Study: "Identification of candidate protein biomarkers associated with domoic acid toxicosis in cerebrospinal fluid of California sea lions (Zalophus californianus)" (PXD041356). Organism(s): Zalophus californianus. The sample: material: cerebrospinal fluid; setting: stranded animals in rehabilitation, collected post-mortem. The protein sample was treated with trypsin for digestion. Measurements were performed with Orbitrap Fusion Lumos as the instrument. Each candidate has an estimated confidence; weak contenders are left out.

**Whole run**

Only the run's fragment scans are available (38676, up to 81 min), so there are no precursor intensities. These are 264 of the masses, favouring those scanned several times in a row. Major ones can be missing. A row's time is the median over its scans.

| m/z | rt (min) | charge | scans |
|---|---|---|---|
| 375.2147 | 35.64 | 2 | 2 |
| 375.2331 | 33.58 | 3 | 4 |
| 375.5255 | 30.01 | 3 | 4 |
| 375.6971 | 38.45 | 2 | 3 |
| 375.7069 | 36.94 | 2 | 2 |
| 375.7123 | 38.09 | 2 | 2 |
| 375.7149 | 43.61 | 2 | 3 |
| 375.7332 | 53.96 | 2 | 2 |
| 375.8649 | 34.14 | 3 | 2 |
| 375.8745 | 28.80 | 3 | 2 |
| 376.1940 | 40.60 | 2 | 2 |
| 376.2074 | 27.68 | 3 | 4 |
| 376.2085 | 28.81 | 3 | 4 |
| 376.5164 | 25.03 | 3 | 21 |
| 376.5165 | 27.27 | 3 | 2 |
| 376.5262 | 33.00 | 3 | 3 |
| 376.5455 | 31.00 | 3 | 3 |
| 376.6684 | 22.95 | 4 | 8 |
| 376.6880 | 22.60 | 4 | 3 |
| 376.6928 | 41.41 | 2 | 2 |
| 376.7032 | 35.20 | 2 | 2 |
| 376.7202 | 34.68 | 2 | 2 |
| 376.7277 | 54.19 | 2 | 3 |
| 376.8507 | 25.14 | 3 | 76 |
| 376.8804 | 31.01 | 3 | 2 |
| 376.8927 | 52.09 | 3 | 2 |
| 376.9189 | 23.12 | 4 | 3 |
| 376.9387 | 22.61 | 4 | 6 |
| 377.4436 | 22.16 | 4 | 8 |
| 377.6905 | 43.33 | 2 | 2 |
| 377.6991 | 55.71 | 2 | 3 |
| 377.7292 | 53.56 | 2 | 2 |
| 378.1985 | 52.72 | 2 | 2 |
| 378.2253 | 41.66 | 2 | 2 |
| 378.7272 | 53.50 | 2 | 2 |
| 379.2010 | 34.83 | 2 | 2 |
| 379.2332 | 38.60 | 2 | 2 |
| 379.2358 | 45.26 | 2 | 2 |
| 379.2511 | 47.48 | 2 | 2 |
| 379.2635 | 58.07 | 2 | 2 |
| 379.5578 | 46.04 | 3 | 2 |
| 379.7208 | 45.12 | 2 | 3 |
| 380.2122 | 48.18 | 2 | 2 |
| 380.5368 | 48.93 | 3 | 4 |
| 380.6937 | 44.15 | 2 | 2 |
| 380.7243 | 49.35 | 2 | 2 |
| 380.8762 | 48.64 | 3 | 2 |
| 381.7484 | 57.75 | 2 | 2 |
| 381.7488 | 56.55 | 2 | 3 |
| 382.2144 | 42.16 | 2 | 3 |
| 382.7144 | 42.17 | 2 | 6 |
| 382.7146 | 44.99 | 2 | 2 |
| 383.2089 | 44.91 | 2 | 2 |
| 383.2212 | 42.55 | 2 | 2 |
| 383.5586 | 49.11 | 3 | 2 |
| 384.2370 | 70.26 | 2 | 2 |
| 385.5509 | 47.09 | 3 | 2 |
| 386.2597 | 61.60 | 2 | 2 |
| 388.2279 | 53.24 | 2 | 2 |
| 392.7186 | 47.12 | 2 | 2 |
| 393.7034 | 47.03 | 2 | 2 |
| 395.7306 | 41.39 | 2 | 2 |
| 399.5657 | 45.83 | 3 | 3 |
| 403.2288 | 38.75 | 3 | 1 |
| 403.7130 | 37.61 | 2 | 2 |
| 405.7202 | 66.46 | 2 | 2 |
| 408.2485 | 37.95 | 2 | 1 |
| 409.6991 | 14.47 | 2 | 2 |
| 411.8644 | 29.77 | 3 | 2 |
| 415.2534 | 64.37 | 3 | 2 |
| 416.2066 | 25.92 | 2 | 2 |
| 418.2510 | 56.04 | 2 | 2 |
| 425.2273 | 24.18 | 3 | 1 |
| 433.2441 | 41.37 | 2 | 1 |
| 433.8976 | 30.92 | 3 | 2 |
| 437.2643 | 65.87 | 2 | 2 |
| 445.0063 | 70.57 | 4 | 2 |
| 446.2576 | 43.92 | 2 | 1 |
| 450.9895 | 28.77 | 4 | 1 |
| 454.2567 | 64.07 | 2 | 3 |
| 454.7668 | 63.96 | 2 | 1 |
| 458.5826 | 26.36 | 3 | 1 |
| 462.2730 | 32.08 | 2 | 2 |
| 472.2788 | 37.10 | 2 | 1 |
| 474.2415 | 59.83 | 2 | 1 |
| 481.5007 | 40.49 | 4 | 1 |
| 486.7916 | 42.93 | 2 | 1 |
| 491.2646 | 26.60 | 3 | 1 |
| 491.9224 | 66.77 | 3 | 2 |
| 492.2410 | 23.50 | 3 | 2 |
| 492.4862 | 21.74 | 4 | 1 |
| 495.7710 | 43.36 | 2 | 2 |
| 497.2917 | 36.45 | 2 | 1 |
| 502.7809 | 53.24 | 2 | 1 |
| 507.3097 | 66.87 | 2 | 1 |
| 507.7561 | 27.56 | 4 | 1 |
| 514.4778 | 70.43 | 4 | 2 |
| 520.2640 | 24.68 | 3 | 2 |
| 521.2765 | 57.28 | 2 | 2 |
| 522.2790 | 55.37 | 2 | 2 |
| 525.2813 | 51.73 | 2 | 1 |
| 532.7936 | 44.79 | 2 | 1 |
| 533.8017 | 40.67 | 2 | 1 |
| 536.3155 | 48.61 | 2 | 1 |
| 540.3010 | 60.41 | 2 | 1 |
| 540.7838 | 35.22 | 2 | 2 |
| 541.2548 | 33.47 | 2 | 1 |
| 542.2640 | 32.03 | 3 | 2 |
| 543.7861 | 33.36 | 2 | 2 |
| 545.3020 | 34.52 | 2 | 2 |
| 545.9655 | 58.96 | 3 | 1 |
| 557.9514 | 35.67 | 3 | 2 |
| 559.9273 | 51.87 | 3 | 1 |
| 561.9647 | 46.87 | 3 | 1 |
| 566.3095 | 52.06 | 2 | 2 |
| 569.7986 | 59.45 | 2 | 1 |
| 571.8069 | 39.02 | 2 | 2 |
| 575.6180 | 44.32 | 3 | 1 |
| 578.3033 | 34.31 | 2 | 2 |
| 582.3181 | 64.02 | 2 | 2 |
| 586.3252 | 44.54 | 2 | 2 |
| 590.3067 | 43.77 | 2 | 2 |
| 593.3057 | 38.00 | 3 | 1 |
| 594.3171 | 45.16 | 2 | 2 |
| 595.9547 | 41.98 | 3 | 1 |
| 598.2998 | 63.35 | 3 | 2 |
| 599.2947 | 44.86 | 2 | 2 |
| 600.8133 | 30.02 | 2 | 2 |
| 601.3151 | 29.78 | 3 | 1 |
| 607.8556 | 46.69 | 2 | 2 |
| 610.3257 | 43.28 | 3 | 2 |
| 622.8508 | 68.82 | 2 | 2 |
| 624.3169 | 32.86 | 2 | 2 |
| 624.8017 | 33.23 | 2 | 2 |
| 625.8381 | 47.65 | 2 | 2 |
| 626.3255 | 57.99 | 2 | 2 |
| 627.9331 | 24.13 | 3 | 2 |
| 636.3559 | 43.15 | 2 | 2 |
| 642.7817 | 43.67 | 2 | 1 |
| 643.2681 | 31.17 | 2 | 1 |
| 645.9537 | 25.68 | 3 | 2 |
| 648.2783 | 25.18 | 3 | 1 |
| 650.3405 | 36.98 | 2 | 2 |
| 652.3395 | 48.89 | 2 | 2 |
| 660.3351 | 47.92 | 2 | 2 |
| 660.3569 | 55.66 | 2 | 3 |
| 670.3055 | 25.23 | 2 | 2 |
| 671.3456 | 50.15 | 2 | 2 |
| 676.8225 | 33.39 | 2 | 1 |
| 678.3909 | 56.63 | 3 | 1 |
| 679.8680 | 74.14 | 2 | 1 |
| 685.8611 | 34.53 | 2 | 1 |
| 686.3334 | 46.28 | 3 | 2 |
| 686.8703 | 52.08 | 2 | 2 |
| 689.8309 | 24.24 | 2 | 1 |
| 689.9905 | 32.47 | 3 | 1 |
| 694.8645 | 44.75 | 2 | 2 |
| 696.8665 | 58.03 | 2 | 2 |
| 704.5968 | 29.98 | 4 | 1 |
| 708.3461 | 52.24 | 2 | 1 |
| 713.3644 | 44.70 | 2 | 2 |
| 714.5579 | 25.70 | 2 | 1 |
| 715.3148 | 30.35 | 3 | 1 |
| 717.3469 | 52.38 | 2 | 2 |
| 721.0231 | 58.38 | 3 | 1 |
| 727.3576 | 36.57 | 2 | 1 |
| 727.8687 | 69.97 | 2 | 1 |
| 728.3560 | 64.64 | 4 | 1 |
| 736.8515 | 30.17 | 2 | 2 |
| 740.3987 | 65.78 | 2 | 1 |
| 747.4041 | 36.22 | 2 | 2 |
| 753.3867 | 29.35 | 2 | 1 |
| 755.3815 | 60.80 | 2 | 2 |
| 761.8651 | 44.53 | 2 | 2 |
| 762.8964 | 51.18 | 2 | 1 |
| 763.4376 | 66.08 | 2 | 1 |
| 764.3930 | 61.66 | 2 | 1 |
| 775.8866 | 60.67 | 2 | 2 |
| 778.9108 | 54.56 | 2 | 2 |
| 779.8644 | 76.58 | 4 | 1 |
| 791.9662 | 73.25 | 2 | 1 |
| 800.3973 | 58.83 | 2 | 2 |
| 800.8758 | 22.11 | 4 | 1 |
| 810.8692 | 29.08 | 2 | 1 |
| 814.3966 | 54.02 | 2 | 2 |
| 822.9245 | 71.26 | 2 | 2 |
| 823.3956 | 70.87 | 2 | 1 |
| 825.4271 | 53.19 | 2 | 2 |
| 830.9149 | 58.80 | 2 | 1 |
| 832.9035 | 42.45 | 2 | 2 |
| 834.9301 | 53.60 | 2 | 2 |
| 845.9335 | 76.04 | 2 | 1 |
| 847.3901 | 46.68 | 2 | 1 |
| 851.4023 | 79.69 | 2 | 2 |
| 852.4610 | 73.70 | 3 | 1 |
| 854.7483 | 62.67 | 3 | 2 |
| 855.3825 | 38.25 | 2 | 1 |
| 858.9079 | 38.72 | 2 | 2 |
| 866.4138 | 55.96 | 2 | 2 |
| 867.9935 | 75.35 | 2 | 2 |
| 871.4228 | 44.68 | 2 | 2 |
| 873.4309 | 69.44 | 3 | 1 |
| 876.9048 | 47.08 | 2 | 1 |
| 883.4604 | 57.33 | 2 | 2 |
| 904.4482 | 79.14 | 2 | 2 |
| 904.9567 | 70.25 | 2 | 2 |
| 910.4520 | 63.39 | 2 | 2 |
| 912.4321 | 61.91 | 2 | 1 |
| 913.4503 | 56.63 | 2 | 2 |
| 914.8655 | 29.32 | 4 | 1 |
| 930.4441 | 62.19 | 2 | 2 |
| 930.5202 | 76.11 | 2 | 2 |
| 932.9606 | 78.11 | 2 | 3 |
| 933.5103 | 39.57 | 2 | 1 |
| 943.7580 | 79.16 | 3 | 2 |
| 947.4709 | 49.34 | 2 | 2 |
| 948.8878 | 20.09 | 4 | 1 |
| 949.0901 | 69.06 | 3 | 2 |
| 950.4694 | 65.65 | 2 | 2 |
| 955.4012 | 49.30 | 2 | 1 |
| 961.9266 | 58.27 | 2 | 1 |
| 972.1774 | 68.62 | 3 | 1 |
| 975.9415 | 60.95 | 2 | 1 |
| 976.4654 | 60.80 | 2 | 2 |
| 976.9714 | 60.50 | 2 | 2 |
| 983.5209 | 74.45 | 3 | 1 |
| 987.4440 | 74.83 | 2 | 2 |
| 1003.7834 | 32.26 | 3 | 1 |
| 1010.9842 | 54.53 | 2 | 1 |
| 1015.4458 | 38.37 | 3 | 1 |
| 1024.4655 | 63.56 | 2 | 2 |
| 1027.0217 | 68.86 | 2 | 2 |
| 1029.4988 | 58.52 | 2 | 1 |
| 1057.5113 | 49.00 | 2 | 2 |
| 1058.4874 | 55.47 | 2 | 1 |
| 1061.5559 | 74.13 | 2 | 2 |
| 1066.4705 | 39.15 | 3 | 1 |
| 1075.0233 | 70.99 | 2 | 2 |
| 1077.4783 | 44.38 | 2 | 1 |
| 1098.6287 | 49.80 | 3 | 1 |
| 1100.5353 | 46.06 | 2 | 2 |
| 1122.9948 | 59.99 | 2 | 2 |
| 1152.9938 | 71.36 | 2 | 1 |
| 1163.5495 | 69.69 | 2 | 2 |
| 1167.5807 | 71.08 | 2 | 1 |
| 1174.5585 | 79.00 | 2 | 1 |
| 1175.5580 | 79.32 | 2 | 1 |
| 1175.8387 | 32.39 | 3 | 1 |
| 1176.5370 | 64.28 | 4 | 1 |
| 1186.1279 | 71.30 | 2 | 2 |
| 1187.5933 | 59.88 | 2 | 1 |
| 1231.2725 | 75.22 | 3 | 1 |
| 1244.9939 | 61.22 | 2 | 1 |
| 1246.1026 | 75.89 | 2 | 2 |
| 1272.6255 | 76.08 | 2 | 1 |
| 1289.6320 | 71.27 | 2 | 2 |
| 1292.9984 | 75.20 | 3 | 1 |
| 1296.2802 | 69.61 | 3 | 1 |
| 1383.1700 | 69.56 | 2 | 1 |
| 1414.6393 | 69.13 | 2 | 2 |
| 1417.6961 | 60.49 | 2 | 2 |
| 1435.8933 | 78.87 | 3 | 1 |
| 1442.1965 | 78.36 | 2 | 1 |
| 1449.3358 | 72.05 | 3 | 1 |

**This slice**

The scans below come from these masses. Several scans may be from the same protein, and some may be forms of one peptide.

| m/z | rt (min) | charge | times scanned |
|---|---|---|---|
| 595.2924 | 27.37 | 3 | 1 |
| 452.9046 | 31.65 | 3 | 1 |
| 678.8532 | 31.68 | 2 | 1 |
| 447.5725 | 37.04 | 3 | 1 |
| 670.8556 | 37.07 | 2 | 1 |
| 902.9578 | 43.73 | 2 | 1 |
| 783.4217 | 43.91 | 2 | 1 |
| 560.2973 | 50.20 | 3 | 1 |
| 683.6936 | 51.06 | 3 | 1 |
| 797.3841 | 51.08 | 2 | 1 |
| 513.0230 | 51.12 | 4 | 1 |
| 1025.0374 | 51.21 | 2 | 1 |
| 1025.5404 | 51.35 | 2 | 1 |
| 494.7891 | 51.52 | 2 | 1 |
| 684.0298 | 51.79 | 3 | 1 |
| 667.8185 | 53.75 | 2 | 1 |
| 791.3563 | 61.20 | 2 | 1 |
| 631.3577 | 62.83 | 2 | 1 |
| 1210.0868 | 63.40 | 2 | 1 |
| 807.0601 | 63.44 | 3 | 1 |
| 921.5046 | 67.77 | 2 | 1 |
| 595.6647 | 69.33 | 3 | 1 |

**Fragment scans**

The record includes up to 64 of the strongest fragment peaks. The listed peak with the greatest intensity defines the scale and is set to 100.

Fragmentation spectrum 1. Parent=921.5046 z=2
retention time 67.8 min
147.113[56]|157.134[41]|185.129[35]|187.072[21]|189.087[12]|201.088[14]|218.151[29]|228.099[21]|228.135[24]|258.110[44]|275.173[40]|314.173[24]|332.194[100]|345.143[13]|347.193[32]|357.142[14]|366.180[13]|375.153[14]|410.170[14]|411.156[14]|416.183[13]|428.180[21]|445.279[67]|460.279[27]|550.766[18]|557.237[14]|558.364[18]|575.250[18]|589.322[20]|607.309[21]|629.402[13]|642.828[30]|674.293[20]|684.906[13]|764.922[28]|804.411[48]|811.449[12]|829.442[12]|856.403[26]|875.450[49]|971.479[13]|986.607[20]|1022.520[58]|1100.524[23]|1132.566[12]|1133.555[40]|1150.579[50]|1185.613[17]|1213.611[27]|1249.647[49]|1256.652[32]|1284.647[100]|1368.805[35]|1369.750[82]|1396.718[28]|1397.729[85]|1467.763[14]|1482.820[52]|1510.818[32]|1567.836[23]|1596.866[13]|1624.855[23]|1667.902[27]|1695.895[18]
Proposed sequence: ALEC[Carbamidomethyl]PERPFLAILGGAK - confident
From: Phosphoglycerate kinase (PGK1, A0A6J2E8T3)
Assignments: [(147.113, "y1+"), (157.134, "a2+"), (185.129, "b2+"), (218.151, "y2+"), (228.135, "internal LGG"), (275.173, "y3+"), (314.173, "b3+"), (332.194, "y4+"), (445.279, "y5+"), (550.766, "b9++"), (558.364, "y6+"), (607.309, "b10++"), (629.402, "y7+"), (642.828, "b11++"), (684.906, "y13++"), (764.922, "y14++"), (829.442, "y15++"), (856.403, "b7+"), (986.607, "y10+"), (1100.524, "b9+"), (1185.613, "a10+"), (1213.611, "b10+"), (1256.652, "a11+"), (1284.647, "b11+"), (1368.805, "y13+"), (1397.729, "b12+"), (1482.820, "a13+"), (1510.818, "b13+"), (1567.836, "b14+"), (1596.866, "a15+"), (1624.855, "b15+"), (1667.902, "a16+"), (1695.895, "b16+")]
Likely co-fragmented peptide: STGEAFVQFASQEIAEK, 2+, precursor 921.45. Ions: b2+ 189.087, y3+ 347.193, b4+ 375.153, y4+ 460.279, y5+ 589.322, y7+ 804.411, y8+ 875.450, y9+ 1022.520, y10+ 1150.579, y11+ 1249.647, y12+ 1396.718, y13+ 1467.763

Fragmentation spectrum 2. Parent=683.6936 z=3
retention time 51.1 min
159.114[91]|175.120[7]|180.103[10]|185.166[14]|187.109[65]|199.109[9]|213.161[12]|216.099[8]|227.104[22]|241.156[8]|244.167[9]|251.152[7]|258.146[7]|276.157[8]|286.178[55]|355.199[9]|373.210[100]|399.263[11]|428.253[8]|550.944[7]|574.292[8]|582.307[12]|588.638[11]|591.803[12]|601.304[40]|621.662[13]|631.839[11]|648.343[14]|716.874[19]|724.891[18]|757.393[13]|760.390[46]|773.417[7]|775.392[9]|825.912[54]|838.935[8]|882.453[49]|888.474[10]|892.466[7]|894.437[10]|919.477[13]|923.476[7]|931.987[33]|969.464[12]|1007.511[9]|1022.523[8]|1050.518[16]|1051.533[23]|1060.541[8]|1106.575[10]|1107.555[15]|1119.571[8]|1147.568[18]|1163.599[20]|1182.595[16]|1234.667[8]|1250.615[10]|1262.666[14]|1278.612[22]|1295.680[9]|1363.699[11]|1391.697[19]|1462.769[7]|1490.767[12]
Proposed sequence: SVVLMSHLGRPDGVPMPEK - confident
From: Phosphoglycerate kinase (PGK1, A0A6J2E8T3)
Assignments: [(159.114, "a2+"), (185.166, "internal VL-CO"), (187.109, "b2+"), (199.109, "internal PE-CO"), (213.161, "internal VL"), (227.104, "internal PE"), (251.152, "internal HL"), (258.146, "y2-H2O+"), (276.157, "y2+"), (286.178, "b3+"), (355.199, "y3-H2O+"), (373.210, "y3+"), (399.263, "b4+"), (588.638, "y16+++"), (591.803, "y11++"), (601.304, "y5+"), (621.662, "y17+++"), (648.343, "y12++"), (716.874, "y13++"), (724.891, "b14++"), (757.393, "y7+"), (760.390, "y14++"), (773.417, "b15++"), (825.912, "y15++"), (838.935, "b16++"), (882.453, "y16++"), (923.476, "y17-NH3++"), (931.987, "y17++"), (1182.595, "y11+"), (1295.680, "y12+")]

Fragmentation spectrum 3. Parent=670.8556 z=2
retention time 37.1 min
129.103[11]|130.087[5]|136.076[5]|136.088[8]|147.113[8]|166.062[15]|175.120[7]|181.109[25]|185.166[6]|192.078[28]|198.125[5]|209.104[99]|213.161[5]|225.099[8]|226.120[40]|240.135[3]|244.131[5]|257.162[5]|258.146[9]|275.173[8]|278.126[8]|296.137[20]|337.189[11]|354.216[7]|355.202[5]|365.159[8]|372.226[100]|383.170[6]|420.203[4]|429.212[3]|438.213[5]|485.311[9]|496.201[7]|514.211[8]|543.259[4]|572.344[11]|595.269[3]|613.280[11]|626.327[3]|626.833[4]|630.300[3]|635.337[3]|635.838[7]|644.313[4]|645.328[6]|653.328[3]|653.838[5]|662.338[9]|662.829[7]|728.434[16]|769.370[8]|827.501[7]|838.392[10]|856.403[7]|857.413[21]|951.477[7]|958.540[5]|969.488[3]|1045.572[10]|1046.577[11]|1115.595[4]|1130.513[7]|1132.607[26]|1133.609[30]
Proposed sequence: AHSSMVGVSLPQK - confident
From: Phosphoglycerate kinase (PGK1, A0A6J2E8T3)
Assignments: [(129.103, "y1-H2O+"), (130.087, "y1-NH3+"), (147.113, "y1+"), (181.109, "a2+"), (198.125, "internal PQ-CO"), (209.104, "b2+"), (225.099, "internal HS"), (226.120, "internal PQ"), (244.131, "internal GVS"), (257.162, "y2-H2O+"), (258.146, "y2-NH3+"), (275.173, "y2+"), (278.126, "b3-H2O+"), (296.137, "b3+"), (354.216, "y3-H2O+"), (355.202, "y3-NH3+"), (365.159, "b4-H2O+"), (372.226, "y3+"), (383.170, "b4+"), (485.311, "y4+"), (496.201, "b5-H2O+"), (514.211, "b5+"), (572.344, "y5+"), (595.269, "b6-H2O+"), (613.280, "b6+"), (626.327, "y12-H2O++"), (626.833, "y12-H2O++ iso1"), (635.337, "y12++"), (662.338, "p-NH3++"), (728.434, "y7+"), (769.370, "b8+"), (827.501, "y8+"), (838.392, "b9-H2O+"), (856.403, "b9+"), (951.477, "b10-H2O+"), (958.540, "y9+"), (969.488, "b10+"), (1045.572, "y10+"), (1046.577, "y10+ iso1"), (1132.607, "y11+"), (1133.609, "y11+ iso1")]

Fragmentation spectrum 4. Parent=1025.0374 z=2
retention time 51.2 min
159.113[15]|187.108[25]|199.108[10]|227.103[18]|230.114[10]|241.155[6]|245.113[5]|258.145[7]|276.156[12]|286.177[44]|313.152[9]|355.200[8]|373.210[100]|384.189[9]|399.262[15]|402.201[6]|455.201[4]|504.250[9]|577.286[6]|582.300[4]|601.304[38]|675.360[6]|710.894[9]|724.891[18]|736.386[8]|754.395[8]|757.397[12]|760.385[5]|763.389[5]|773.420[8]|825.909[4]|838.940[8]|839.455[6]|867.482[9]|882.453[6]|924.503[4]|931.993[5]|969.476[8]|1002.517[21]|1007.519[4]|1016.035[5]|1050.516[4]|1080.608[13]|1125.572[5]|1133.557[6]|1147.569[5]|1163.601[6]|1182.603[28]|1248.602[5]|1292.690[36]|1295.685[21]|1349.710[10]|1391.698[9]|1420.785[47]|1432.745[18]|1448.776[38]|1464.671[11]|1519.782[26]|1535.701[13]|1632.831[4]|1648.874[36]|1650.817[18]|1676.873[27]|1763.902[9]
Same neutral mass as scan 2, in a different charge state and at about the same time. The peaks in common include that scan's y5+, y7+, y11+, y12+, y14++, y15++, y16++ and y17++.
Proposed sequence: SVVLMSHLGRPDGVPMPEK - confident
From: Phosphoglycerate kinase (PGK1, A0A6J2E8T3)
Assignments: [(159.113, "a2+"), (187.108, "b2+"), (199.108, "internal PE-CO"), (227.103, "internal PE"), (258.145, "y2-H2O+"), (276.156, "y2+"), (286.177, "b3+"), (355.200, "y3-H2O+"), (373.210, "y3+"), (399.262, "b4+"), (455.201, "internal PMPE"), (504.250, "y4+"), (601.304, "y5+"), (675.360, "b13++"), (724.891, "b14++"), (736.386, "b7-H2O+"), (754.395, "b7+"), (757.397, "y7+"), (760.385, "y14++"), (773.420, "b15++"), (825.909, "y15++"), (838.940, "b16++"), (867.482, "b8+"), (882.453, "y16++"), (924.503, "b9+"), (931.993, "y17++"), (969.476, "y9+"), (1016.035, "p-H2O++"), (1080.608, "b10+"), (1125.572, "y10+"), (1182.603, "y11+"), (1292.690, "b12+"), (1295.685, "y12+"), (1349.710, "b13+"), (1420.785, "a14+"), (1432.745, "y13+"), (1448.776, "b14+"), (1519.782, "y14+"), (1648.874, "a16+"), (1650.817, "y15+"), (1676.873, "b16+"), (1763.902, "y16+")]
Likely co-fragmented peptide: TQTAIASEDMPNTLTEAEK, 2+, precursor 1025.48. Ions: b2+ 230.114, b4+ 402.201, y5+ 577.286, y9+ 1002.517, y10+ 1133.557, y14+ 1535.701

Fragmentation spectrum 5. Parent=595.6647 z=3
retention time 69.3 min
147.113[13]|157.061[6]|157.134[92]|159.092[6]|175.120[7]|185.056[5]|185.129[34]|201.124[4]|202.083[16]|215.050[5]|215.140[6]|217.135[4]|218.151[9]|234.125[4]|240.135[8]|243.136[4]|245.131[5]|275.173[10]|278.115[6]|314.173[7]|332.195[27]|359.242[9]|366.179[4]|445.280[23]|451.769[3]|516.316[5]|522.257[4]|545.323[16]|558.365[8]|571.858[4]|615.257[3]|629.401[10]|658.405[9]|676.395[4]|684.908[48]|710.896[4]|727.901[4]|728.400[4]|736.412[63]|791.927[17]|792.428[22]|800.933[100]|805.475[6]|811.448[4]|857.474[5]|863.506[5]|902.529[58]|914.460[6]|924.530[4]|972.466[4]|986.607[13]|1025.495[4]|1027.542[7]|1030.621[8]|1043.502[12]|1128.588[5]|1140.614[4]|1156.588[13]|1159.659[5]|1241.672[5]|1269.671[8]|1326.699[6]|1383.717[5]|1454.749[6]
Compared with scan 1, the neutral mass is about 57.02 Da lighter. Recurring here: that scan's y2+, y3+, y4+, y5+, y6+, y7+, y10+ and y13++. Moved by the same mass, divided by the ion's charge: that scan's b9+ to 1043.502, b9++ to 522.257, b10+ to 1156.588, y14++ to 736.412, y15++ to 800.933.
Proposed sequence: ALECPERPFLAILGGAK - confident
From: Phosphoglycerate kinase (PGK1, A0A6J2E8T3)
Assignments: [(147.113, "y1+"), (157.134, "a2+"), (185.129, "b2+"), (201.124, "y2-NH3+"), (215.140, "internal LE-CO"), (217.135, "internal PF-CO"), (218.151, "y2+"), (243.136, "internal LE"), (245.131, "internal PF"), (275.173, "y3+"), (314.173, "b3+"), (332.195, "y4+"), (445.280, "y5+"), (522.257, "b9++"), (558.365, "y6+"), (571.858, "y11++"), (629.401, "y7+"), (676.395, "y13-NH3++"), (684.908, "y13++"), (727.901, "y14-NH3++"), (728.400, "y14-NH3++ iso1"), (736.412, "y14++"), (791.927, "y15-H2O++"), (792.428, "y15-NH3++"), (800.933, "y15++"), (857.474, "y16++"), (986.607, "y10+"), (1025.495, "b9-H2O+"), (1043.502, "b9+"), (1128.588, "a10+"), (1156.588, "b10+")]

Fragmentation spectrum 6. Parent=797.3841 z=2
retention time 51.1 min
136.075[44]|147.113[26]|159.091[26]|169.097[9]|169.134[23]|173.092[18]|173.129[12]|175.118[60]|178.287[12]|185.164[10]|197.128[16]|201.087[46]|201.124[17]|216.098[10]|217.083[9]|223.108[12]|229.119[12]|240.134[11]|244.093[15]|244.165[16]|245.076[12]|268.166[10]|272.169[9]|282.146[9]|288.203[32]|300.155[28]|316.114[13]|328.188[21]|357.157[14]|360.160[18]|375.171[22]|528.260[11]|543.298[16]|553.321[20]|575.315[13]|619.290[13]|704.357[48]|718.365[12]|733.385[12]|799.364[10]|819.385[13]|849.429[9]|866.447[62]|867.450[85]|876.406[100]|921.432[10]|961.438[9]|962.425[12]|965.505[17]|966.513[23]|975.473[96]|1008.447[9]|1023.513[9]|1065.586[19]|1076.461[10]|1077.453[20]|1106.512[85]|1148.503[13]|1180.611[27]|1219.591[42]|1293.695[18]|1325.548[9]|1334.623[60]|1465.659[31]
Proposed sequence: KMDLMVGDEASELR - confident
From: Actin-related protein 2 (ACTR2, A0A6J2FD95)
Assignments: [(173.092, "internal EA-CO"), (175.118, "y1+"), (201.087, "internal EA"), (201.124, "internal DL-CO"), (217.083, "internal SE"), (229.119, "internal DL"), (245.076, "internal DE"), (288.203, "y2+"), (316.114, "internal DEA"), (357.157, "b3-H2O+"), (360.160, "internal MDL"), (375.171, "b3+"), (575.315, "y5+"), (619.290, "b5+"), (704.357, "y6+"), (718.365, "b6+"), (819.385, "y7+"), (876.406, "y8+"), (975.473, "y9+"), (1106.512, "y10+"), (1219.591, "y11+"), (1334.623, "y12+"), (1465.659, "y13+")]

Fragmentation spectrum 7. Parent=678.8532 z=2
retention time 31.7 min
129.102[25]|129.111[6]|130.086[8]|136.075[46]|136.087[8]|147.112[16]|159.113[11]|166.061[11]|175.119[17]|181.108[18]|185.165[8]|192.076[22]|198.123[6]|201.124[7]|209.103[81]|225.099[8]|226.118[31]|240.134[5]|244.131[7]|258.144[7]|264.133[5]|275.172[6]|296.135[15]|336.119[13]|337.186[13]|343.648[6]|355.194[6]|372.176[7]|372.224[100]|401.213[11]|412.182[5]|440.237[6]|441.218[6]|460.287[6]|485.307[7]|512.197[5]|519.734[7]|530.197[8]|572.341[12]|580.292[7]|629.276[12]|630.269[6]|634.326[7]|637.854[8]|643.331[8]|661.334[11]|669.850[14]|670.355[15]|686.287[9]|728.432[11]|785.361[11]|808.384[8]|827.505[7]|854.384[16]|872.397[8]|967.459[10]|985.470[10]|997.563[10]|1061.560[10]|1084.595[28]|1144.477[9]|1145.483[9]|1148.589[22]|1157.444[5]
Against scan 3, this peptide measures about 16.00 Da heavier. The peaks in common include that scan's b3+, y1+, y2+, y3+, y4+, y5+, y7+ and y8+. Moved by the same mass: scan 3's b5+ to 530.197, b6+ to 629.276, b8+ to 785.361, b9+ to 872.397, b10+ to 985.470.
Proposed sequence: AHSSM[Oxidation]VGVSLPQK - confident
From: Phosphoglycerate kinase (PGK1, A0A6J2E8T3)
Assignments: [(129.102, "y1-H2O+"), (130.086, "y1-NH3+"), (147.112, "y1+"), (181.108, "a2+"), (198.123, "internal PQ-CO"), (201.124, "internal SL"), (209.103, "b2+"), (225.099, "internal HS"), (226.118, "internal PQ"), (244.131, "internal GVS"), (258.144, "y2-NH3+"), (275.172, "y2+"), (296.135, "b3+"), (343.648, "b7++"), (355.194, "y3-NH3+"), (372.224, "y3+"), (485.307, "y4+"), (512.197, "b5-H2O+"), (530.197, "b5+"), (572.341, "y5+"), (629.276, "b6+"), (634.326, "y12-H2O++"), (643.331, "y12++"), (669.850, "p-H2O++"), (670.355, "p-H2O++ iso1"), (686.287, "b7+"), (728.432, "y7+"), (785.361, "b8+"), (827.505, "y8+"), (854.384, "b9-H2O+"), (872.397, "b9+"), (967.459, "b10-H2O+"), (985.470, "b10+"), (997.563, "y10-CH4SO+"), (1061.560, "y10+"), (1084.595, "y11-CH4SO+"), (1148.589, "y11+")]

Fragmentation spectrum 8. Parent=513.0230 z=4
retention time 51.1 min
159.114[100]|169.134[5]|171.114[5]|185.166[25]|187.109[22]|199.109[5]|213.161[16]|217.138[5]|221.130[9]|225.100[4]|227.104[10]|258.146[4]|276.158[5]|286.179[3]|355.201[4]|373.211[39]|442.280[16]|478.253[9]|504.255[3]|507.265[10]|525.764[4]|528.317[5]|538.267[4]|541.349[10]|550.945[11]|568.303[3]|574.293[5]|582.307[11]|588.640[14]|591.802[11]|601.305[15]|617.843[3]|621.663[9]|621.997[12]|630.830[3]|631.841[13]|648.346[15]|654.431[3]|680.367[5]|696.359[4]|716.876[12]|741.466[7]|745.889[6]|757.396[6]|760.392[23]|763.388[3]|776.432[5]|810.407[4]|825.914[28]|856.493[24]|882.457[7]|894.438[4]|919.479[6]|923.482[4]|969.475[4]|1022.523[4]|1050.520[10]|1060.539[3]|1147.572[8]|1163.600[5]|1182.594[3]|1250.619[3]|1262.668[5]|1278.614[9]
The same neutral mass as scan 4, at another charge and at about the same time. Shared peaks include scan 4's y4+, y5+, y7+, y9+, y11+, y14++, y15++ and y16++.
Proposed sequence: SVVLMSHLGRPDGVPMPEK - confident
From: Phosphoglycerate kinase (PGK1, A0A6J2E8T3)
Assignments: [(159.114, "a2+"), (171.114, "internal LG"), (185.166, "internal VL-CO"), (187.109, "b2+"), (199.109, "internal PE-CO"), (213.161, "internal VL"), (225.100, "internal SH"), (227.104, "internal PE"), (258.146, "y2-H2O+"), (276.158, "y2+"), (286.179, "b3+"), (355.201, "y3-H2O+"), (373.211, "y3+"), (478.253, "y13+++"), (504.255, "y4+"), (507.265, "y14+++"), (550.945, "y15+++"), (588.640, "y16+++"), (591.802, "y11++"), (601.305, "y5+"), (621.663, "y17+++"), (621.997, "y17+++ iso1"), (648.346, "y12++"), (716.876, "y13++"), (757.396, "y7+"), (760.392, "y14++"), (825.914, "y15++"), (882.457, "y16++"), (923.482, "y17-NH3++"), (969.475, "y9+"), (1182.594, "y11+")]

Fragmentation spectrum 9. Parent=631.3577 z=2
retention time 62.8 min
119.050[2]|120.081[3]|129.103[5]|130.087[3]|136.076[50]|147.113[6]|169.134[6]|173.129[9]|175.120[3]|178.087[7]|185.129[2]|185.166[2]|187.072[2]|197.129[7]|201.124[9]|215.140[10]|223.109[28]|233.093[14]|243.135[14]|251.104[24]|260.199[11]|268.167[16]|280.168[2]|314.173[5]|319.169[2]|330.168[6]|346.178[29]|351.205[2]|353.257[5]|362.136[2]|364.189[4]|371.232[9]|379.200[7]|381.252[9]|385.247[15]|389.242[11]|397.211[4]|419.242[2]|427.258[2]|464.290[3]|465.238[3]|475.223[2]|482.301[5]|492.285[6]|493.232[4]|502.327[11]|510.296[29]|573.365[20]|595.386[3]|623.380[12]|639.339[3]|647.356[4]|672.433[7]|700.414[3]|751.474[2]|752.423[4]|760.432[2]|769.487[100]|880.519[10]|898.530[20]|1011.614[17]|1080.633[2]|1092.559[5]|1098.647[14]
Proposed sequence: YSLEPVAIELK - confident
From: Phosphoglycerate kinase (PGK1, A0A6J2E8T3)
Assignments: [(129.103, "y1-H2O+"), (130.087, "y1-NH3+"), (136.076, "Y immonium"), (147.113, "y1+"), (169.134, "internal PV-CO"), (173.129, "internal SL-CO"), (185.129, "internal AI"), (197.129, "internal PV"), (201.124, "internal SL"), (215.140, "internal LE-CO"), (223.109, "a2+"), (233.093, "b2-H2O+"), (243.135, "internal LE"), (251.104, "b2+"), (260.199, "y2+"), (268.167, "internal PVA"), (314.173, "internal AIE"), (330.168, "internal SLE"), (346.178, "b3-H2O+"), (364.189, "b3+"), (371.232, "y3-H2O+"), (381.252, "internal PVAI"), (385.247, "y7++"), (389.242, "y3+"), (397.211, "internal EPVA"), (427.258, "internal AIEL"), (465.238, "a4+"), (475.223, "b4-H2O+"), (493.232, "b4+"), (502.327, "y4+"), (510.296, "internal PVAIE"), (573.365, "y5+"), (623.380, "internal PVAIEL"), (672.433, "y6+"), (751.474, "y7-H2O+"), (769.487, "y7+"), (880.519, "y8-H2O+"), (898.530, "y8+"), (1011.614, "y9+"), (1080.633, "y10-H2O+"), (1098.647, "y10+")]

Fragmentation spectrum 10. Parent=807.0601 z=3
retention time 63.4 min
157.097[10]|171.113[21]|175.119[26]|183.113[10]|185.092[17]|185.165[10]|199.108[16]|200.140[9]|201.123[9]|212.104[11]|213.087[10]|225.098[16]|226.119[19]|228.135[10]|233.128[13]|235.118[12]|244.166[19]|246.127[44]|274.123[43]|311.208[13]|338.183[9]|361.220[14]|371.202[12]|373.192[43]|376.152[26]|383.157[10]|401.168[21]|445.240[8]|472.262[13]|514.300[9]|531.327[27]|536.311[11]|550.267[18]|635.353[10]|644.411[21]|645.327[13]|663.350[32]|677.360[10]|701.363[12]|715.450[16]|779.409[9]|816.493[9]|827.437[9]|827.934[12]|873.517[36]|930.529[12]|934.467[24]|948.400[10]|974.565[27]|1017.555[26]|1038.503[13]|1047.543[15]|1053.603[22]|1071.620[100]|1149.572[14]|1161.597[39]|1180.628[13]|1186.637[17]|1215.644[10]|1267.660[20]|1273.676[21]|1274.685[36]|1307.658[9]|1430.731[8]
Proposed sequence: C[Carbamidomethyl]LVVC[Carbamidomethyl]DSNPTSDPTGTALGISVR - confident
From: Cerebellin-1 (CBLN1, A0A6J2F6Y8)
Assignments: [(171.113, "internal LG"), (175.119, "y1+"), (183.113, "internal IS-H2O"), (185.092, "internal DP-CO"), (199.108, "internal PT"), (201.123, "internal IS"), (212.104, "internal NP"), (213.087, "internal DP"), (246.127, "a2+"), (274.123, "b2+"), (361.220, "y3+"), (373.192, "b3+"), (401.168, "internal PTSD"), (472.262, "b4+"), (514.300, "y5-NH3+"), (531.327, "y5+"), (536.311, "y11++"), (644.411, "y6+"), (715.450, "y7+"), (816.493, "y8+"), (827.934, "y17-H2O++"), (873.517, "y9+"), (948.400, "b8+"), (974.565, "y10+"), (1053.603, "y11-H2O+"), (1071.620, "y11+"), (1186.637, "y12+"), (1273.676, "y13+")]
Likely co-fragmented peptide: HSLPDLPYDYGALEPHINAQIMQLHHSK, 4+, precursor 806.91. Ions: b2+ 225.098, b3+ 338.183, y3+ 371.202, b5+ 550.267, b6+ 663.350

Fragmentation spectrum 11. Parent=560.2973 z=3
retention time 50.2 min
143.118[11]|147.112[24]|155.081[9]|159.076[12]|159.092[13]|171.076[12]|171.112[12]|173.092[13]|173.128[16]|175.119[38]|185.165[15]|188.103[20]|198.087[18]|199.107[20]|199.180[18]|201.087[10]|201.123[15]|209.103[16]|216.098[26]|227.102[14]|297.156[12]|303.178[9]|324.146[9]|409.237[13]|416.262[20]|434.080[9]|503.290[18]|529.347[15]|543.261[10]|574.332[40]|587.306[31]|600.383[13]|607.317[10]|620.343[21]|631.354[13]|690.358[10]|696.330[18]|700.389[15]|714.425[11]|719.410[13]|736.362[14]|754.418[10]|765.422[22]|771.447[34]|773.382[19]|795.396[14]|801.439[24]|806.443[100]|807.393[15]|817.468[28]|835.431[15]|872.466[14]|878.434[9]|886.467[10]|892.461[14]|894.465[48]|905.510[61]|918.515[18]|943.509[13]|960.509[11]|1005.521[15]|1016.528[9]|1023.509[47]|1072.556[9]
Proposed sequence: AHGLEVEAATLGHAFR - confident
From: Haloacid dehalogenase-like hydrolase domain-containing protein 3 (HDHD3, A0A6J2EVS0)
Assignments: [(175.119, "y1+"), (209.103, "b2+"), (587.306, "y5+"), (607.317, "b6+"), (700.389, "y6+"), (736.362, "b7+"), (801.439, "y7+"), (807.393, "b8+"), (872.466, "y8+"), (878.434, "b9+"), (943.509, "y9+"), (1072.556, "y10+")]

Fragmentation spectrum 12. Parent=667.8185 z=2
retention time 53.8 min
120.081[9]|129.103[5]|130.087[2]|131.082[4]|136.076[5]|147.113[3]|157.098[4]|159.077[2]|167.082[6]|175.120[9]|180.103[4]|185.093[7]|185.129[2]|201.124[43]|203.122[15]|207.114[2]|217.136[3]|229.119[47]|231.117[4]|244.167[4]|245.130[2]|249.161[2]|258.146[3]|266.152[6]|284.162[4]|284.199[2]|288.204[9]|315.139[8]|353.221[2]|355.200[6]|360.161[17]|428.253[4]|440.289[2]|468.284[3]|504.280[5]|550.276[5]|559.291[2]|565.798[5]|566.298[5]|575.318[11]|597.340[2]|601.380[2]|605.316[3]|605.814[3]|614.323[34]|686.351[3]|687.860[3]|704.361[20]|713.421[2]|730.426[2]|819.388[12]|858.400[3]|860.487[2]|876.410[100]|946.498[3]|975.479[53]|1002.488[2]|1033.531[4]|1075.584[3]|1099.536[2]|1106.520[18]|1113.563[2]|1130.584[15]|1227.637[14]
Relative to scan 6, the neutral mass is about 259.13 Da lighter. Recurring here: that scan's y1+, y2+, y5+, y6+, y7+, y8+, y9+ and y10+. Shifted by that mass: scan 6's b5+ to 360.161 (b3+ here).
Proposed sequence: DLMVGDEASELR - confident
From: Actin-related protein 2 (ACTR2, A0A6J2FD95)
Assignments: [(129.103, "internal VG-CO"), (131.082, "internal AS-CO"), (157.098, "internal VG"), (159.077, "internal AS"), (175.120, "y1+"), (201.124, "a2+"), (203.122, "internal MV-CO"), (229.119, "b2+"), (231.117, "internal MV"), (288.204, "y2+"), (360.161, "b3+"), (504.280, "y4+"), (575.318, "y5+"), (686.351, "y6-H2O+"), (704.361, "y6+"), (819.388, "y7+"), (858.400, "y8-H2O+"), (876.410, "y8+"), (975.479, "y9+"), (1106.520, "y10+")]

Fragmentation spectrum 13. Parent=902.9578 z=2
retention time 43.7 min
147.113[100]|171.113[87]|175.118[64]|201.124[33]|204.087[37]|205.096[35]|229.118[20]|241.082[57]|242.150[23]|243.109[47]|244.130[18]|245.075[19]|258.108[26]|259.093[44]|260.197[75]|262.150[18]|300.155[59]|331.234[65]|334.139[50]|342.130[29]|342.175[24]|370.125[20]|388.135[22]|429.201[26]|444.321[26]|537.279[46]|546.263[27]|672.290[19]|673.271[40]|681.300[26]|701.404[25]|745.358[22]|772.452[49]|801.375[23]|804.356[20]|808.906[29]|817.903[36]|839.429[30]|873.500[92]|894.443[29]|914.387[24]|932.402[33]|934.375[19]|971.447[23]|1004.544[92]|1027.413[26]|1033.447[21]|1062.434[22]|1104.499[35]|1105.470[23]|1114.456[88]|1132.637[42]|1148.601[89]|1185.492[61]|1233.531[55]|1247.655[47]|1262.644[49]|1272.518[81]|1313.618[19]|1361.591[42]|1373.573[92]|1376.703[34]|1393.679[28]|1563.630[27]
Proposed sequence: AVEEEDKMTAEQLAIK - confident
From: 26S proteasome non-ATPase regulatory subunit 14 (PSMD14, A0A6J2CUD8)
Assignments: [(147.113, "y1+"), (171.113, "b2+"), (201.124, "internal VE-CO"), (229.118, "internal VE"), (241.082, "internal EE-H2O"), (242.150, "internal QL"), (244.130, "internal DK"), (245.075, "internal ED"), (258.108, "internal EQ"), (259.093, "internal EE"), (260.197, "y2+"), (300.155, "b3+"), (331.234, "y3+"), (370.125, "internal EEE-H2O"), (388.135, "internal EEE"), (429.201, "b4+"), (444.321, "y4+"), (672.290, "b12-H2O++"), (673.271, "b6+"), (681.300, "b12++"), (772.452, "y7+"), (801.375, "b7+"), (808.906, "y14-H2O++"), (817.903, "y14++"), (873.500, "y8+"), (894.443, "p-NH3++"), (914.387, "b8-H2O+"), (932.402, "b8+"), (1004.544, "y9+"), (1033.447, "b9+"), (1104.499, "b10+"), (1132.637, "y10+"), (1233.531, "b11+"), (1247.655, "y11+"), (1361.591, "b12+"), (1376.703, "y12+")]
Likely co-fragmented peptide: NQVAMNPTNTVFDAKR, 2+, precursor 903.46. Ions: y1+ 175.118, b2+ 243.109, b3+ 342.175, y10+ 1148.601, y11+ 1262.644, y12+ 1393.679

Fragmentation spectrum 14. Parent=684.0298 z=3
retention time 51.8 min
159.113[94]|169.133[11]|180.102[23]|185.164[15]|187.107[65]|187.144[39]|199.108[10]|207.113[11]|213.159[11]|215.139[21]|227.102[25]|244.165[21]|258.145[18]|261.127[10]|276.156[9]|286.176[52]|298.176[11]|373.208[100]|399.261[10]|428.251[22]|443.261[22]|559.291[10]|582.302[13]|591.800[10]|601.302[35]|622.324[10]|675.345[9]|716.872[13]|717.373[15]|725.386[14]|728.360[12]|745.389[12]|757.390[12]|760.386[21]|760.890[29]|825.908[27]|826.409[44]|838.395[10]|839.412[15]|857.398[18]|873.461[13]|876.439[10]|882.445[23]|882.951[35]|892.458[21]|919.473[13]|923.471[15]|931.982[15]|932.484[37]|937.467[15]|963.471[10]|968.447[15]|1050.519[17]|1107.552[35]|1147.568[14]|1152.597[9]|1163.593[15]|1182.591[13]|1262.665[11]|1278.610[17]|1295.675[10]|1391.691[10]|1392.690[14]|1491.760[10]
Proposed sequence: SVVLMSHLGRPDGVPMPEK with an M+1 precursor - confident
From: Phosphoglycerate kinase (PGK1, A0A6J2E8T3)
Assignments: [(159.113, "a2+"), (185.164, "internal VL-CO"), (187.107, "b2+"), (199.108, "internal PE-CO"), (213.159, "internal VL"), (227.102, "internal PE"), (258.145, "y2-H2O+"), (276.156, "y2+"), (286.176, "b3+"), (373.208, "y3+"), (399.261, "b4+"), (591.800, "y11++"), (601.302, "y5+"), (716.872, "y13++"), (717.373, "y13++ iso1"), (757.390, "y7+"), (760.386, "y14++"), (760.890, "y14++ iso1"), (825.908, "y15++"), (826.409, "y15++ iso1"), (882.445, "y16++"), (882.951, "y16++ iso1"), (923.471, "y17-NH3++"), (931.982, "y17++"), (932.484, "y17++ iso1"), (1107.552, "y10-H2O+"), (1182.591, "y11+"), (1295.675, "y12+")]

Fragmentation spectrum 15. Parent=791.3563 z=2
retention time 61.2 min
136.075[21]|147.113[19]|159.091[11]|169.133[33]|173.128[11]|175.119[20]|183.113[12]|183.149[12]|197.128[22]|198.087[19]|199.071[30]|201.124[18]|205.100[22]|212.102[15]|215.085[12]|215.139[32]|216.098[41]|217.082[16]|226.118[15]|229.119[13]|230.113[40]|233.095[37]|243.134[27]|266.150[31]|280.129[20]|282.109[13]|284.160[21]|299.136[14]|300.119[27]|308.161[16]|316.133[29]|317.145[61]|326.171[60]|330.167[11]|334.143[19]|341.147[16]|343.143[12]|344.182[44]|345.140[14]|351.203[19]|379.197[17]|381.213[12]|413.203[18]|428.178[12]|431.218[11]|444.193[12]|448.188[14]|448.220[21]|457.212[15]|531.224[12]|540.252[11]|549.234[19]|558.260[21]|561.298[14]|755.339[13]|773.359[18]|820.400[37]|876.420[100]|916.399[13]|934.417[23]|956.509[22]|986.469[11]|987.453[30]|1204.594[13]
Proposed sequence: IDSSNMNPQDFWK - fairly confident
From: Phosphoinositide phospholipase C (PLCL2, A0A6J2C6G9)
Assignments: [(147.113, "y1+"), (159.091, "W immonium"), (201.124, "a2+"), (229.119, "b2+"), (820.400, "y6+")]

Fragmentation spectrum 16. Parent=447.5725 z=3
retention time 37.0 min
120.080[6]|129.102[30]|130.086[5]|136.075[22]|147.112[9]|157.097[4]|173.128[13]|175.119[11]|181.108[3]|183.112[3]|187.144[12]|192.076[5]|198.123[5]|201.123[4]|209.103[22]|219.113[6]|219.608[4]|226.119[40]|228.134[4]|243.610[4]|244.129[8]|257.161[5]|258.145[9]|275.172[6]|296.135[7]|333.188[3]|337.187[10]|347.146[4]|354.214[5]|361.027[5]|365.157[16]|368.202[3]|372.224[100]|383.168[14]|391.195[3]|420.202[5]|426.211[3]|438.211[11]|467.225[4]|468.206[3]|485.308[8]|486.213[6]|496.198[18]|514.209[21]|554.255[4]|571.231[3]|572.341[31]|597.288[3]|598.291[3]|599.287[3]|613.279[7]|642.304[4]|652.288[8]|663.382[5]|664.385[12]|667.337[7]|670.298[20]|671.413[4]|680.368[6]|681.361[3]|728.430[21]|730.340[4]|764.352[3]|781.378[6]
Same neutral mass as scan 3, in a different charge state and at about the same time. Shared peaks include that scan's b5+, b6+, y1+, y2+, y3+, y4+, y5+ and y7+.
Proposed sequence: AHSSMVGVSLPQK - confident
From: Phosphoglycerate kinase (PGK1, A0A6J2E8T3)
Assignments: [(129.102, "y1-H2O+"), (130.086, "y1-NH3+"), (147.112, "y1+"), (157.097, "internal VG"), (173.128, "internal SL-CO"), (181.108, "a2+"), (183.112, "internal SL-H2O"), (198.123, "internal PQ-CO"), (201.123, "internal SL"), (209.103, "b2+"), (226.119, "internal PQ"), (244.129, "internal GVS"), (257.161, "y2-H2O+"), (258.145, "y2-NH3+"), (275.172, "y2+"), (296.135, "b3+"), (354.214, "y3-H2O+"), (365.157, "b4-H2O+"), (372.224, "y3+"), (383.168, "b4+"), (485.308, "y4+"), (486.213, "a5+"), (496.198, "b5-H2O+"), (514.209, "b5+"), (572.341, "y5+"), (613.279, "b6+"), (642.304, "a7+"), (652.288, "b7-H2O+"), (670.298, "b7+"), (671.413, "y6+"), (728.430, "y7+")]

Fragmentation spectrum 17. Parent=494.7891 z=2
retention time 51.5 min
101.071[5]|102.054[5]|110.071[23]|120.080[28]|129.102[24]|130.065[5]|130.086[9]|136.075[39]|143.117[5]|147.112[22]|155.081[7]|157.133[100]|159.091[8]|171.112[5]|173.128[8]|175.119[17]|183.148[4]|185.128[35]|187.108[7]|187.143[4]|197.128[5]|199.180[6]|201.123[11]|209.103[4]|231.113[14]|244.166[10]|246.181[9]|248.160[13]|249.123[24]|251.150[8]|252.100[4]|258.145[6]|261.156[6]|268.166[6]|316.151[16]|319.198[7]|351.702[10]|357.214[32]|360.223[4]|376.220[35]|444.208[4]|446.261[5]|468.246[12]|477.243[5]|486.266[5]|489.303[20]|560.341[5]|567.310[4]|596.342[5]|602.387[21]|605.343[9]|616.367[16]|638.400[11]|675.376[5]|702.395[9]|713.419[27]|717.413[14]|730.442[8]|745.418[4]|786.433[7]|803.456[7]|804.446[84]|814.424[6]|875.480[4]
Proposed sequence: ALSDLIGATK - confident
From: Talin-2 (TLN2, A0A6P9FEW8)
Assignments: [(129.102, "y1-H2O+"), (130.086, "y1-NH3+"), (143.117, "internal IG-CO"), (147.112, "y1+"), (157.133, "a2+"), (171.112, "internal IG"), (173.128, "internal LS-CO"), (185.128, "b2+"), (201.123, "internal LS"), (244.166, "a3+"), (248.160, "y2+"), (316.151, "internal LSD"), (319.198, "y3+"), (376.220, "y4+"), (489.303, "y5+"), (602.387, "y6+"), (717.413, "y7+"), (786.433, "y8-H2O+"), (804.446, "y8+")]

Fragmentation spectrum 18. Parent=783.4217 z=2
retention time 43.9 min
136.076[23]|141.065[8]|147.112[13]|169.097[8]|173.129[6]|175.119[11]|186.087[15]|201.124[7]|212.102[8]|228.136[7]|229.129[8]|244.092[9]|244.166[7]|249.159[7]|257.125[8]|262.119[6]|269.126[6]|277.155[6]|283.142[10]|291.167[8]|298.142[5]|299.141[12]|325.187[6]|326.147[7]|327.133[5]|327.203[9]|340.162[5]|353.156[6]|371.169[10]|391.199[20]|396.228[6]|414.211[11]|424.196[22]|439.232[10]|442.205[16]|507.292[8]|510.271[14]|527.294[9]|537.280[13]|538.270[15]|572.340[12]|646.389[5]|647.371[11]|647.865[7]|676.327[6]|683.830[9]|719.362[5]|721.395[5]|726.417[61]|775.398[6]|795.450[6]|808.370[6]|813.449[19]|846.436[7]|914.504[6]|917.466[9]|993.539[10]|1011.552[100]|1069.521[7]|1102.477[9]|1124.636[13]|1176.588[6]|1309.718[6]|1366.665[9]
Proposed sequence: GGAAGGALPTSPGPALGSK - confident
From: Phosphoinositide phospholipase C (PLCL2, A0A6J2C6G9)
Assignments: [(147.112, "y1+"), (169.097, "internal PA"), (186.087, "b3+"), (229.129, "a4+"), (257.125, "b4+"), (291.167, "y3+"), (353.156, "b6-H2O+"), (371.169, "b6+"), (414.211, "a7+"), (424.196, "b7-H2O+"), (442.205, "b7+"), (537.280, "b8-H2O+"), (572.340, "y6+"), (726.417, "y8+"), (813.449, "y9+"), (914.504, "y10+"), (993.539, "y11-H2O+"), (1011.552, "y11+"), (1124.636, "y12+"), (1309.718, "y15+")]

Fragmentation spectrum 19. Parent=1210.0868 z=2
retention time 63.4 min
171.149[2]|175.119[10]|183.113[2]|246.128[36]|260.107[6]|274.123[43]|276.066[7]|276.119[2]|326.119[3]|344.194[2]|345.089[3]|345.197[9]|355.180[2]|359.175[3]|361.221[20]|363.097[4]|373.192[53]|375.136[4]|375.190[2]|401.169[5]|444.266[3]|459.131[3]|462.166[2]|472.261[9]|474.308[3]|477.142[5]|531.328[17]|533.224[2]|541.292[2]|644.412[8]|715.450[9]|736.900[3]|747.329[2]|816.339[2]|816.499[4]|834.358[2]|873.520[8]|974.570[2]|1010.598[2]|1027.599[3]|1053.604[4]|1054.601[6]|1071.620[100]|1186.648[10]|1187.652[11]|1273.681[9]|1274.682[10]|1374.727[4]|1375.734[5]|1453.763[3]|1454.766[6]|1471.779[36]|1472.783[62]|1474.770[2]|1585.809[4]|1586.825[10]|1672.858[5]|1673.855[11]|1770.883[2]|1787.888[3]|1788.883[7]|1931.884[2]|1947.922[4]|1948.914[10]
Same neutral mass as scan 10, in a different charge state and at about the same time. Recurring here: that scan's y6+, y7+, y8+, y9+, y10+, y11+, y12+ and y13+.
Proposed sequence: C[Carbamidomethyl]LVVC[Carbamidomethyl]DSNPTSDPTGTALGISVR - confident
From: Cerebellin-1 (CBLN1, A0A6J2F6Y8)
Assignments: [(175.119, "y1+"), (246.128, "a2+"), (260.107, "internal VC[Carbamidomethyl]"), (274.123, "b2+"), (276.066, "internal C[Carbamidomethyl]D"), (344.194, "y3-NH3+"), (345.089, "internal C[Carbamidomethyl]DS-H2O"), (345.197, "a3+"), (355.180, "b3-H2O+"), (359.175, "internal VVC[Carbamidomethyl]"), (361.221, "y3+"), (363.097, "internal C[Carbamidomethyl]DS"), (373.192, "b3+"), (375.136, "internal VC[Carbamidomethyl]D"), (401.169, "internal PTSD"), (444.266, "a4+"), (462.166, "internal VC[Carbamidomethyl]DS"), (472.261, "b4+"), (474.308, "y4+"), (477.142, "internal C[Carbamidomethyl]DSN"), (531.328, "y5+"), (644.412, "y6+"), (715.450, "y7+"), (816.339, "b7-H2O+"), (816.499, "y8+"), (834.358, "b7+"), (873.520, "y9+"), (974.570, "y10+"), (1053.604, "y11-H2O+"), (1054.601, "y11-NH3+"), (1071.620, "y11+"), (1186.648, "y12+"), (1187.652, "y12+ iso1"), (1273.681, "y13+"), (1274.682, "y13+ iso1"), (1374.727, "y14+"), (1375.734, "y14+ iso1"), (1453.763, "y15-H2O+"), (1454.766, "y15-NH3+"), (1471.779, "y15+"), (1472.783, "y15+ iso1"), (1672.858, "y17+"), (1787.888, "y18+"), (1947.922, "y19+")]

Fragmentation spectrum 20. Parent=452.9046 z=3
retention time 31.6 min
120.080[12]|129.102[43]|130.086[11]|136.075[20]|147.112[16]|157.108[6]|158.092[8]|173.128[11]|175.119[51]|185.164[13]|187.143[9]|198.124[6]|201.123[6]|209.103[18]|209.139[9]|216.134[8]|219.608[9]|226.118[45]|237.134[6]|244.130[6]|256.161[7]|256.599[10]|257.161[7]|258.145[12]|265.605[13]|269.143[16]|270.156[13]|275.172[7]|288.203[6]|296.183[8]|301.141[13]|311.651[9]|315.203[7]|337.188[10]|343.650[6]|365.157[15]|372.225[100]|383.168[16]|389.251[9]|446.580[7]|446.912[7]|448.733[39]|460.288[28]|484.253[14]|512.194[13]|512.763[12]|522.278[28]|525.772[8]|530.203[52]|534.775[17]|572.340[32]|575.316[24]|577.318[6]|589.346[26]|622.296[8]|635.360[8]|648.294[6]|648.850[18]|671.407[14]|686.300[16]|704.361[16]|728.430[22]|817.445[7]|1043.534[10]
Same neutral mass as scan 7, in a different charge state and at about the same time. Recurring here: scan 7's b2+, b5+, b7++, y1+, y2+, y3+, y5+ and y7+.
Proposed sequence: AHSSM[Oxidation]VGVSLPQK - confident
From: Phosphoglycerate kinase (PGK1, A0A6J2E8T3)
Assignments: [(129.102, "y1-H2O+"), (130.086, "y1-NH3+"), (147.112, "y1+"), (209.103, "b2+"), (226.118, "internal GVS-H2O"), (244.130, "internal GVS"), (256.599, "b5-H2O++"), (257.161, "y2-H2O+"), (258.145, "y2-NH3+"), (265.605, "b5++"), (275.172, "y2+"), (343.650, "b7++"), (365.157, "b4-H2O+"), (372.225, "y3+"), (383.168, "b4+"), (512.194, "b5-H2O+"), (522.278, "y10-H2O++"), (530.203, "b5+"), (572.340, "y5+"), (622.296, "b7-CH4SO+"), (671.407, "y6+"), (728.430, "y7+")]

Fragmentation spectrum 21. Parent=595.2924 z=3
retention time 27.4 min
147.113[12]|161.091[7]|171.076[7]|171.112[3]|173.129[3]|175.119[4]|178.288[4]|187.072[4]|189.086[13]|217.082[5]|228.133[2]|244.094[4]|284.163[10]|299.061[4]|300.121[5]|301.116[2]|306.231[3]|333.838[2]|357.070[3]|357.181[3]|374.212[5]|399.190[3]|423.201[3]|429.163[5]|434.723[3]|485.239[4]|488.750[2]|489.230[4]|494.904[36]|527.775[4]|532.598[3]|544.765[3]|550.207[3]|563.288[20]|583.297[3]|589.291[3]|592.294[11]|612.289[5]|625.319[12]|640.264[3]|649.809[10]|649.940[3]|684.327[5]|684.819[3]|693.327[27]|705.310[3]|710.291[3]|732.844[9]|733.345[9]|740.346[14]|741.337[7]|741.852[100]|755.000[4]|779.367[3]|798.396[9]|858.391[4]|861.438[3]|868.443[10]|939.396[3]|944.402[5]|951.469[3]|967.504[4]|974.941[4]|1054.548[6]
Proposed sequence: TSLPSDESVKDHNAAGR - confident
From: Protein sel-1 homolog 1 (SEL1L, A0A6J2B6Y7)
Assignments: [(161.091, "a2+"), (171.076, "b2-H2O+"), (175.119, "y1+"), (189.086, "b2+"), (217.082, "internal ES"), (284.163, "b3-H2O+"), (300.121, "internal PSD"), (374.212, "y4+"), (429.163, "internal PSDE"), (434.723, "y8++"), (494.904, "y14+++"), (527.775, "y10++"), (532.598, "y15+++"), (583.297, "y11-H2O++"), (589.291, "p-H2O+++"), (592.294, "y11++"), (625.319, "y6+"), (649.809, "y12++"), (684.327, "y13-H2O++"), (684.819, "y13-NH3++"), (693.327, "y13++"), (732.844, "b14-NH3++"), (733.345, "y14-NH3++"), (740.346, "y7+"), (741.337, "b14++"), (741.852, "y14++"), (798.396, "y15++"), (868.443, "y8+"), (967.504, "y9+"), (1054.548, "y10+")]

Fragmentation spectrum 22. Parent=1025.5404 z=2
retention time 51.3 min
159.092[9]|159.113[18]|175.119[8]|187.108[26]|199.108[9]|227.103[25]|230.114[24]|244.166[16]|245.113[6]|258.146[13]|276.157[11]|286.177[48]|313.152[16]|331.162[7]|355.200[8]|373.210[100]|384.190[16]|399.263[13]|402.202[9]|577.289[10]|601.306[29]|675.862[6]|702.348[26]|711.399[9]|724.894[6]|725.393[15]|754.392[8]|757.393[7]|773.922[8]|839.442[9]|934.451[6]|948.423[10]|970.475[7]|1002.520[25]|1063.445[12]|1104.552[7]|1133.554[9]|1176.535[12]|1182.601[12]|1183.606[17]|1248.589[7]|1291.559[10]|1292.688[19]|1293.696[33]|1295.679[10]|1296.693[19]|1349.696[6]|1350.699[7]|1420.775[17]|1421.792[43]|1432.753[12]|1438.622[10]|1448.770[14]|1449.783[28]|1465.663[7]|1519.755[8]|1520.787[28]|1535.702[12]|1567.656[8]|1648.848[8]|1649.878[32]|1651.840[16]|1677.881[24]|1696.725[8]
Proposed sequence: SVVLMSHLGRPDGVPMPEK with an M+1 precursor - confident
From: Phosphoglycerate kinase (PGK1, A0A6J2E8T3)
Assignments: [(159.113, "a2+"), (187.108, "b2+"), (258.146, "y2-H2O+"), (276.157, "y2+"), (286.177, "b3+"), (355.200, "y3-H2O+"), (373.210, "y3+"), (399.263, "b4+"), (601.306, "y5+"), (724.894, "b14++"), (725.393, "b14++ iso1"), (754.392, "b7+"), (757.393, "y7+"), (1182.601, "y11+"), (1183.606, "y11+ iso1"), (1292.688, "b12+"), (1293.696, "b12+ iso1"), (1295.679, "y12+"), (1296.693, "y12+ iso1"), (1349.696, "b13+"), (1350.699, "b13+ iso1"), (1420.775, "a14+"), (1432.753, "y13+"), (1448.770, "b14+"), (1449.783, "b14+ iso1"), (1519.755, "y14+")]

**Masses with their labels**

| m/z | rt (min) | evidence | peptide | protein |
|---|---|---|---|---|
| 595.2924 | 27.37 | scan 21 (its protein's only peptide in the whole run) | TSLPSDESVKDHNAAGR | SEL1L (rests on one peptide) |
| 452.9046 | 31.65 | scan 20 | AHSSM[Oxidation]VGVSLPQK | PGK1 |
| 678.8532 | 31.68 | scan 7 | AHSSM[Oxidation]VGVSLPQK | PGK1 |
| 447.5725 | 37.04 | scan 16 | AHSSMVGVSLPQK | PGK1 |
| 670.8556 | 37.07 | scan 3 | AHSSMVGVSLPQK | PGK1 |
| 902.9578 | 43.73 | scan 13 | AVEEEDKMTAEQLAIK | PSMD14 |
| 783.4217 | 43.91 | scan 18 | GGAAGGALPTSPGPALGSK | PLCL2 |
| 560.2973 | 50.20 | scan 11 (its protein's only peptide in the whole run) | AHGLEVEAATLGHAFR | HDHD3 (rests on one peptide) |
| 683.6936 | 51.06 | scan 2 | SVVLMSHLGRPDGVPMPEK | PGK1 |
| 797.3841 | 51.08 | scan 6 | KMDLMVGDEASELR | ACTR2 |
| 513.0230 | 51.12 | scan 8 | SVVLMSHLGRPDGVPMPEK | PGK1 |
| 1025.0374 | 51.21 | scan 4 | SVVLMSHLGRPDGVPMPEK | PGK1 |
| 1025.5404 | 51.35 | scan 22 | SVVLMSHLGRPDGVPMPEK with an M+1 precursor | PGK1 |
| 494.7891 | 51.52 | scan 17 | ALSDLIGATK | TLN2 |
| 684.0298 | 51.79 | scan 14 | SVVLMSHLGRPDGVPMPEK with an M+1 precursor | PGK1 |
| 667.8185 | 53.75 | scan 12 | DLMVGDEASELR | ACTR2 |
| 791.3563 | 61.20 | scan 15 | IDSSNMNPQDFWK | PLCL2 |
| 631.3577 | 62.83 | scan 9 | YSLEPVAIELK | PGK1 |
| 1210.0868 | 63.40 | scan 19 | C[Carbamidomethyl]LVVC[Carbamidomethyl]DSNPTSDPTGTALGISVR | CBLN1 |
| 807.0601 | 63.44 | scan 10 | C[Carbamidomethyl]LVVC[Carbamidomethyl]DSNPTSDPTGTALGISVR | CBLN1 |
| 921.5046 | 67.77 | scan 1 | ALEC[Carbamidomethyl]PERPFLAILGGAK | PGK1 |
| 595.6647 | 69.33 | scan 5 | ALECPERPFLAILGGAK | PGK1 |

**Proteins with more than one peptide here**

- Scans 1, 2, 3, 4, 5, 7, 8, 9, 14, 16, 20 and 22: 4 peptides of Phosphoglycerate kinase (PGK1, A0A6J2E8T3). These scans cover residues 57-86, 172-184 and 200-216 of its 417 residues.
- Scans 6 and 12: 2 peptides of Actin-related protein 2 (ACTR2, A0A6J2FD95). These scans cover residues 57-70 of its 399 residues.
- Scans 15 and 18: 2 peptides of Phosphoinositide phospholipase C (PLCL2, A0A6J2C6G9). These scans cover residues 7-25 and 686-698 of its 1131 residues.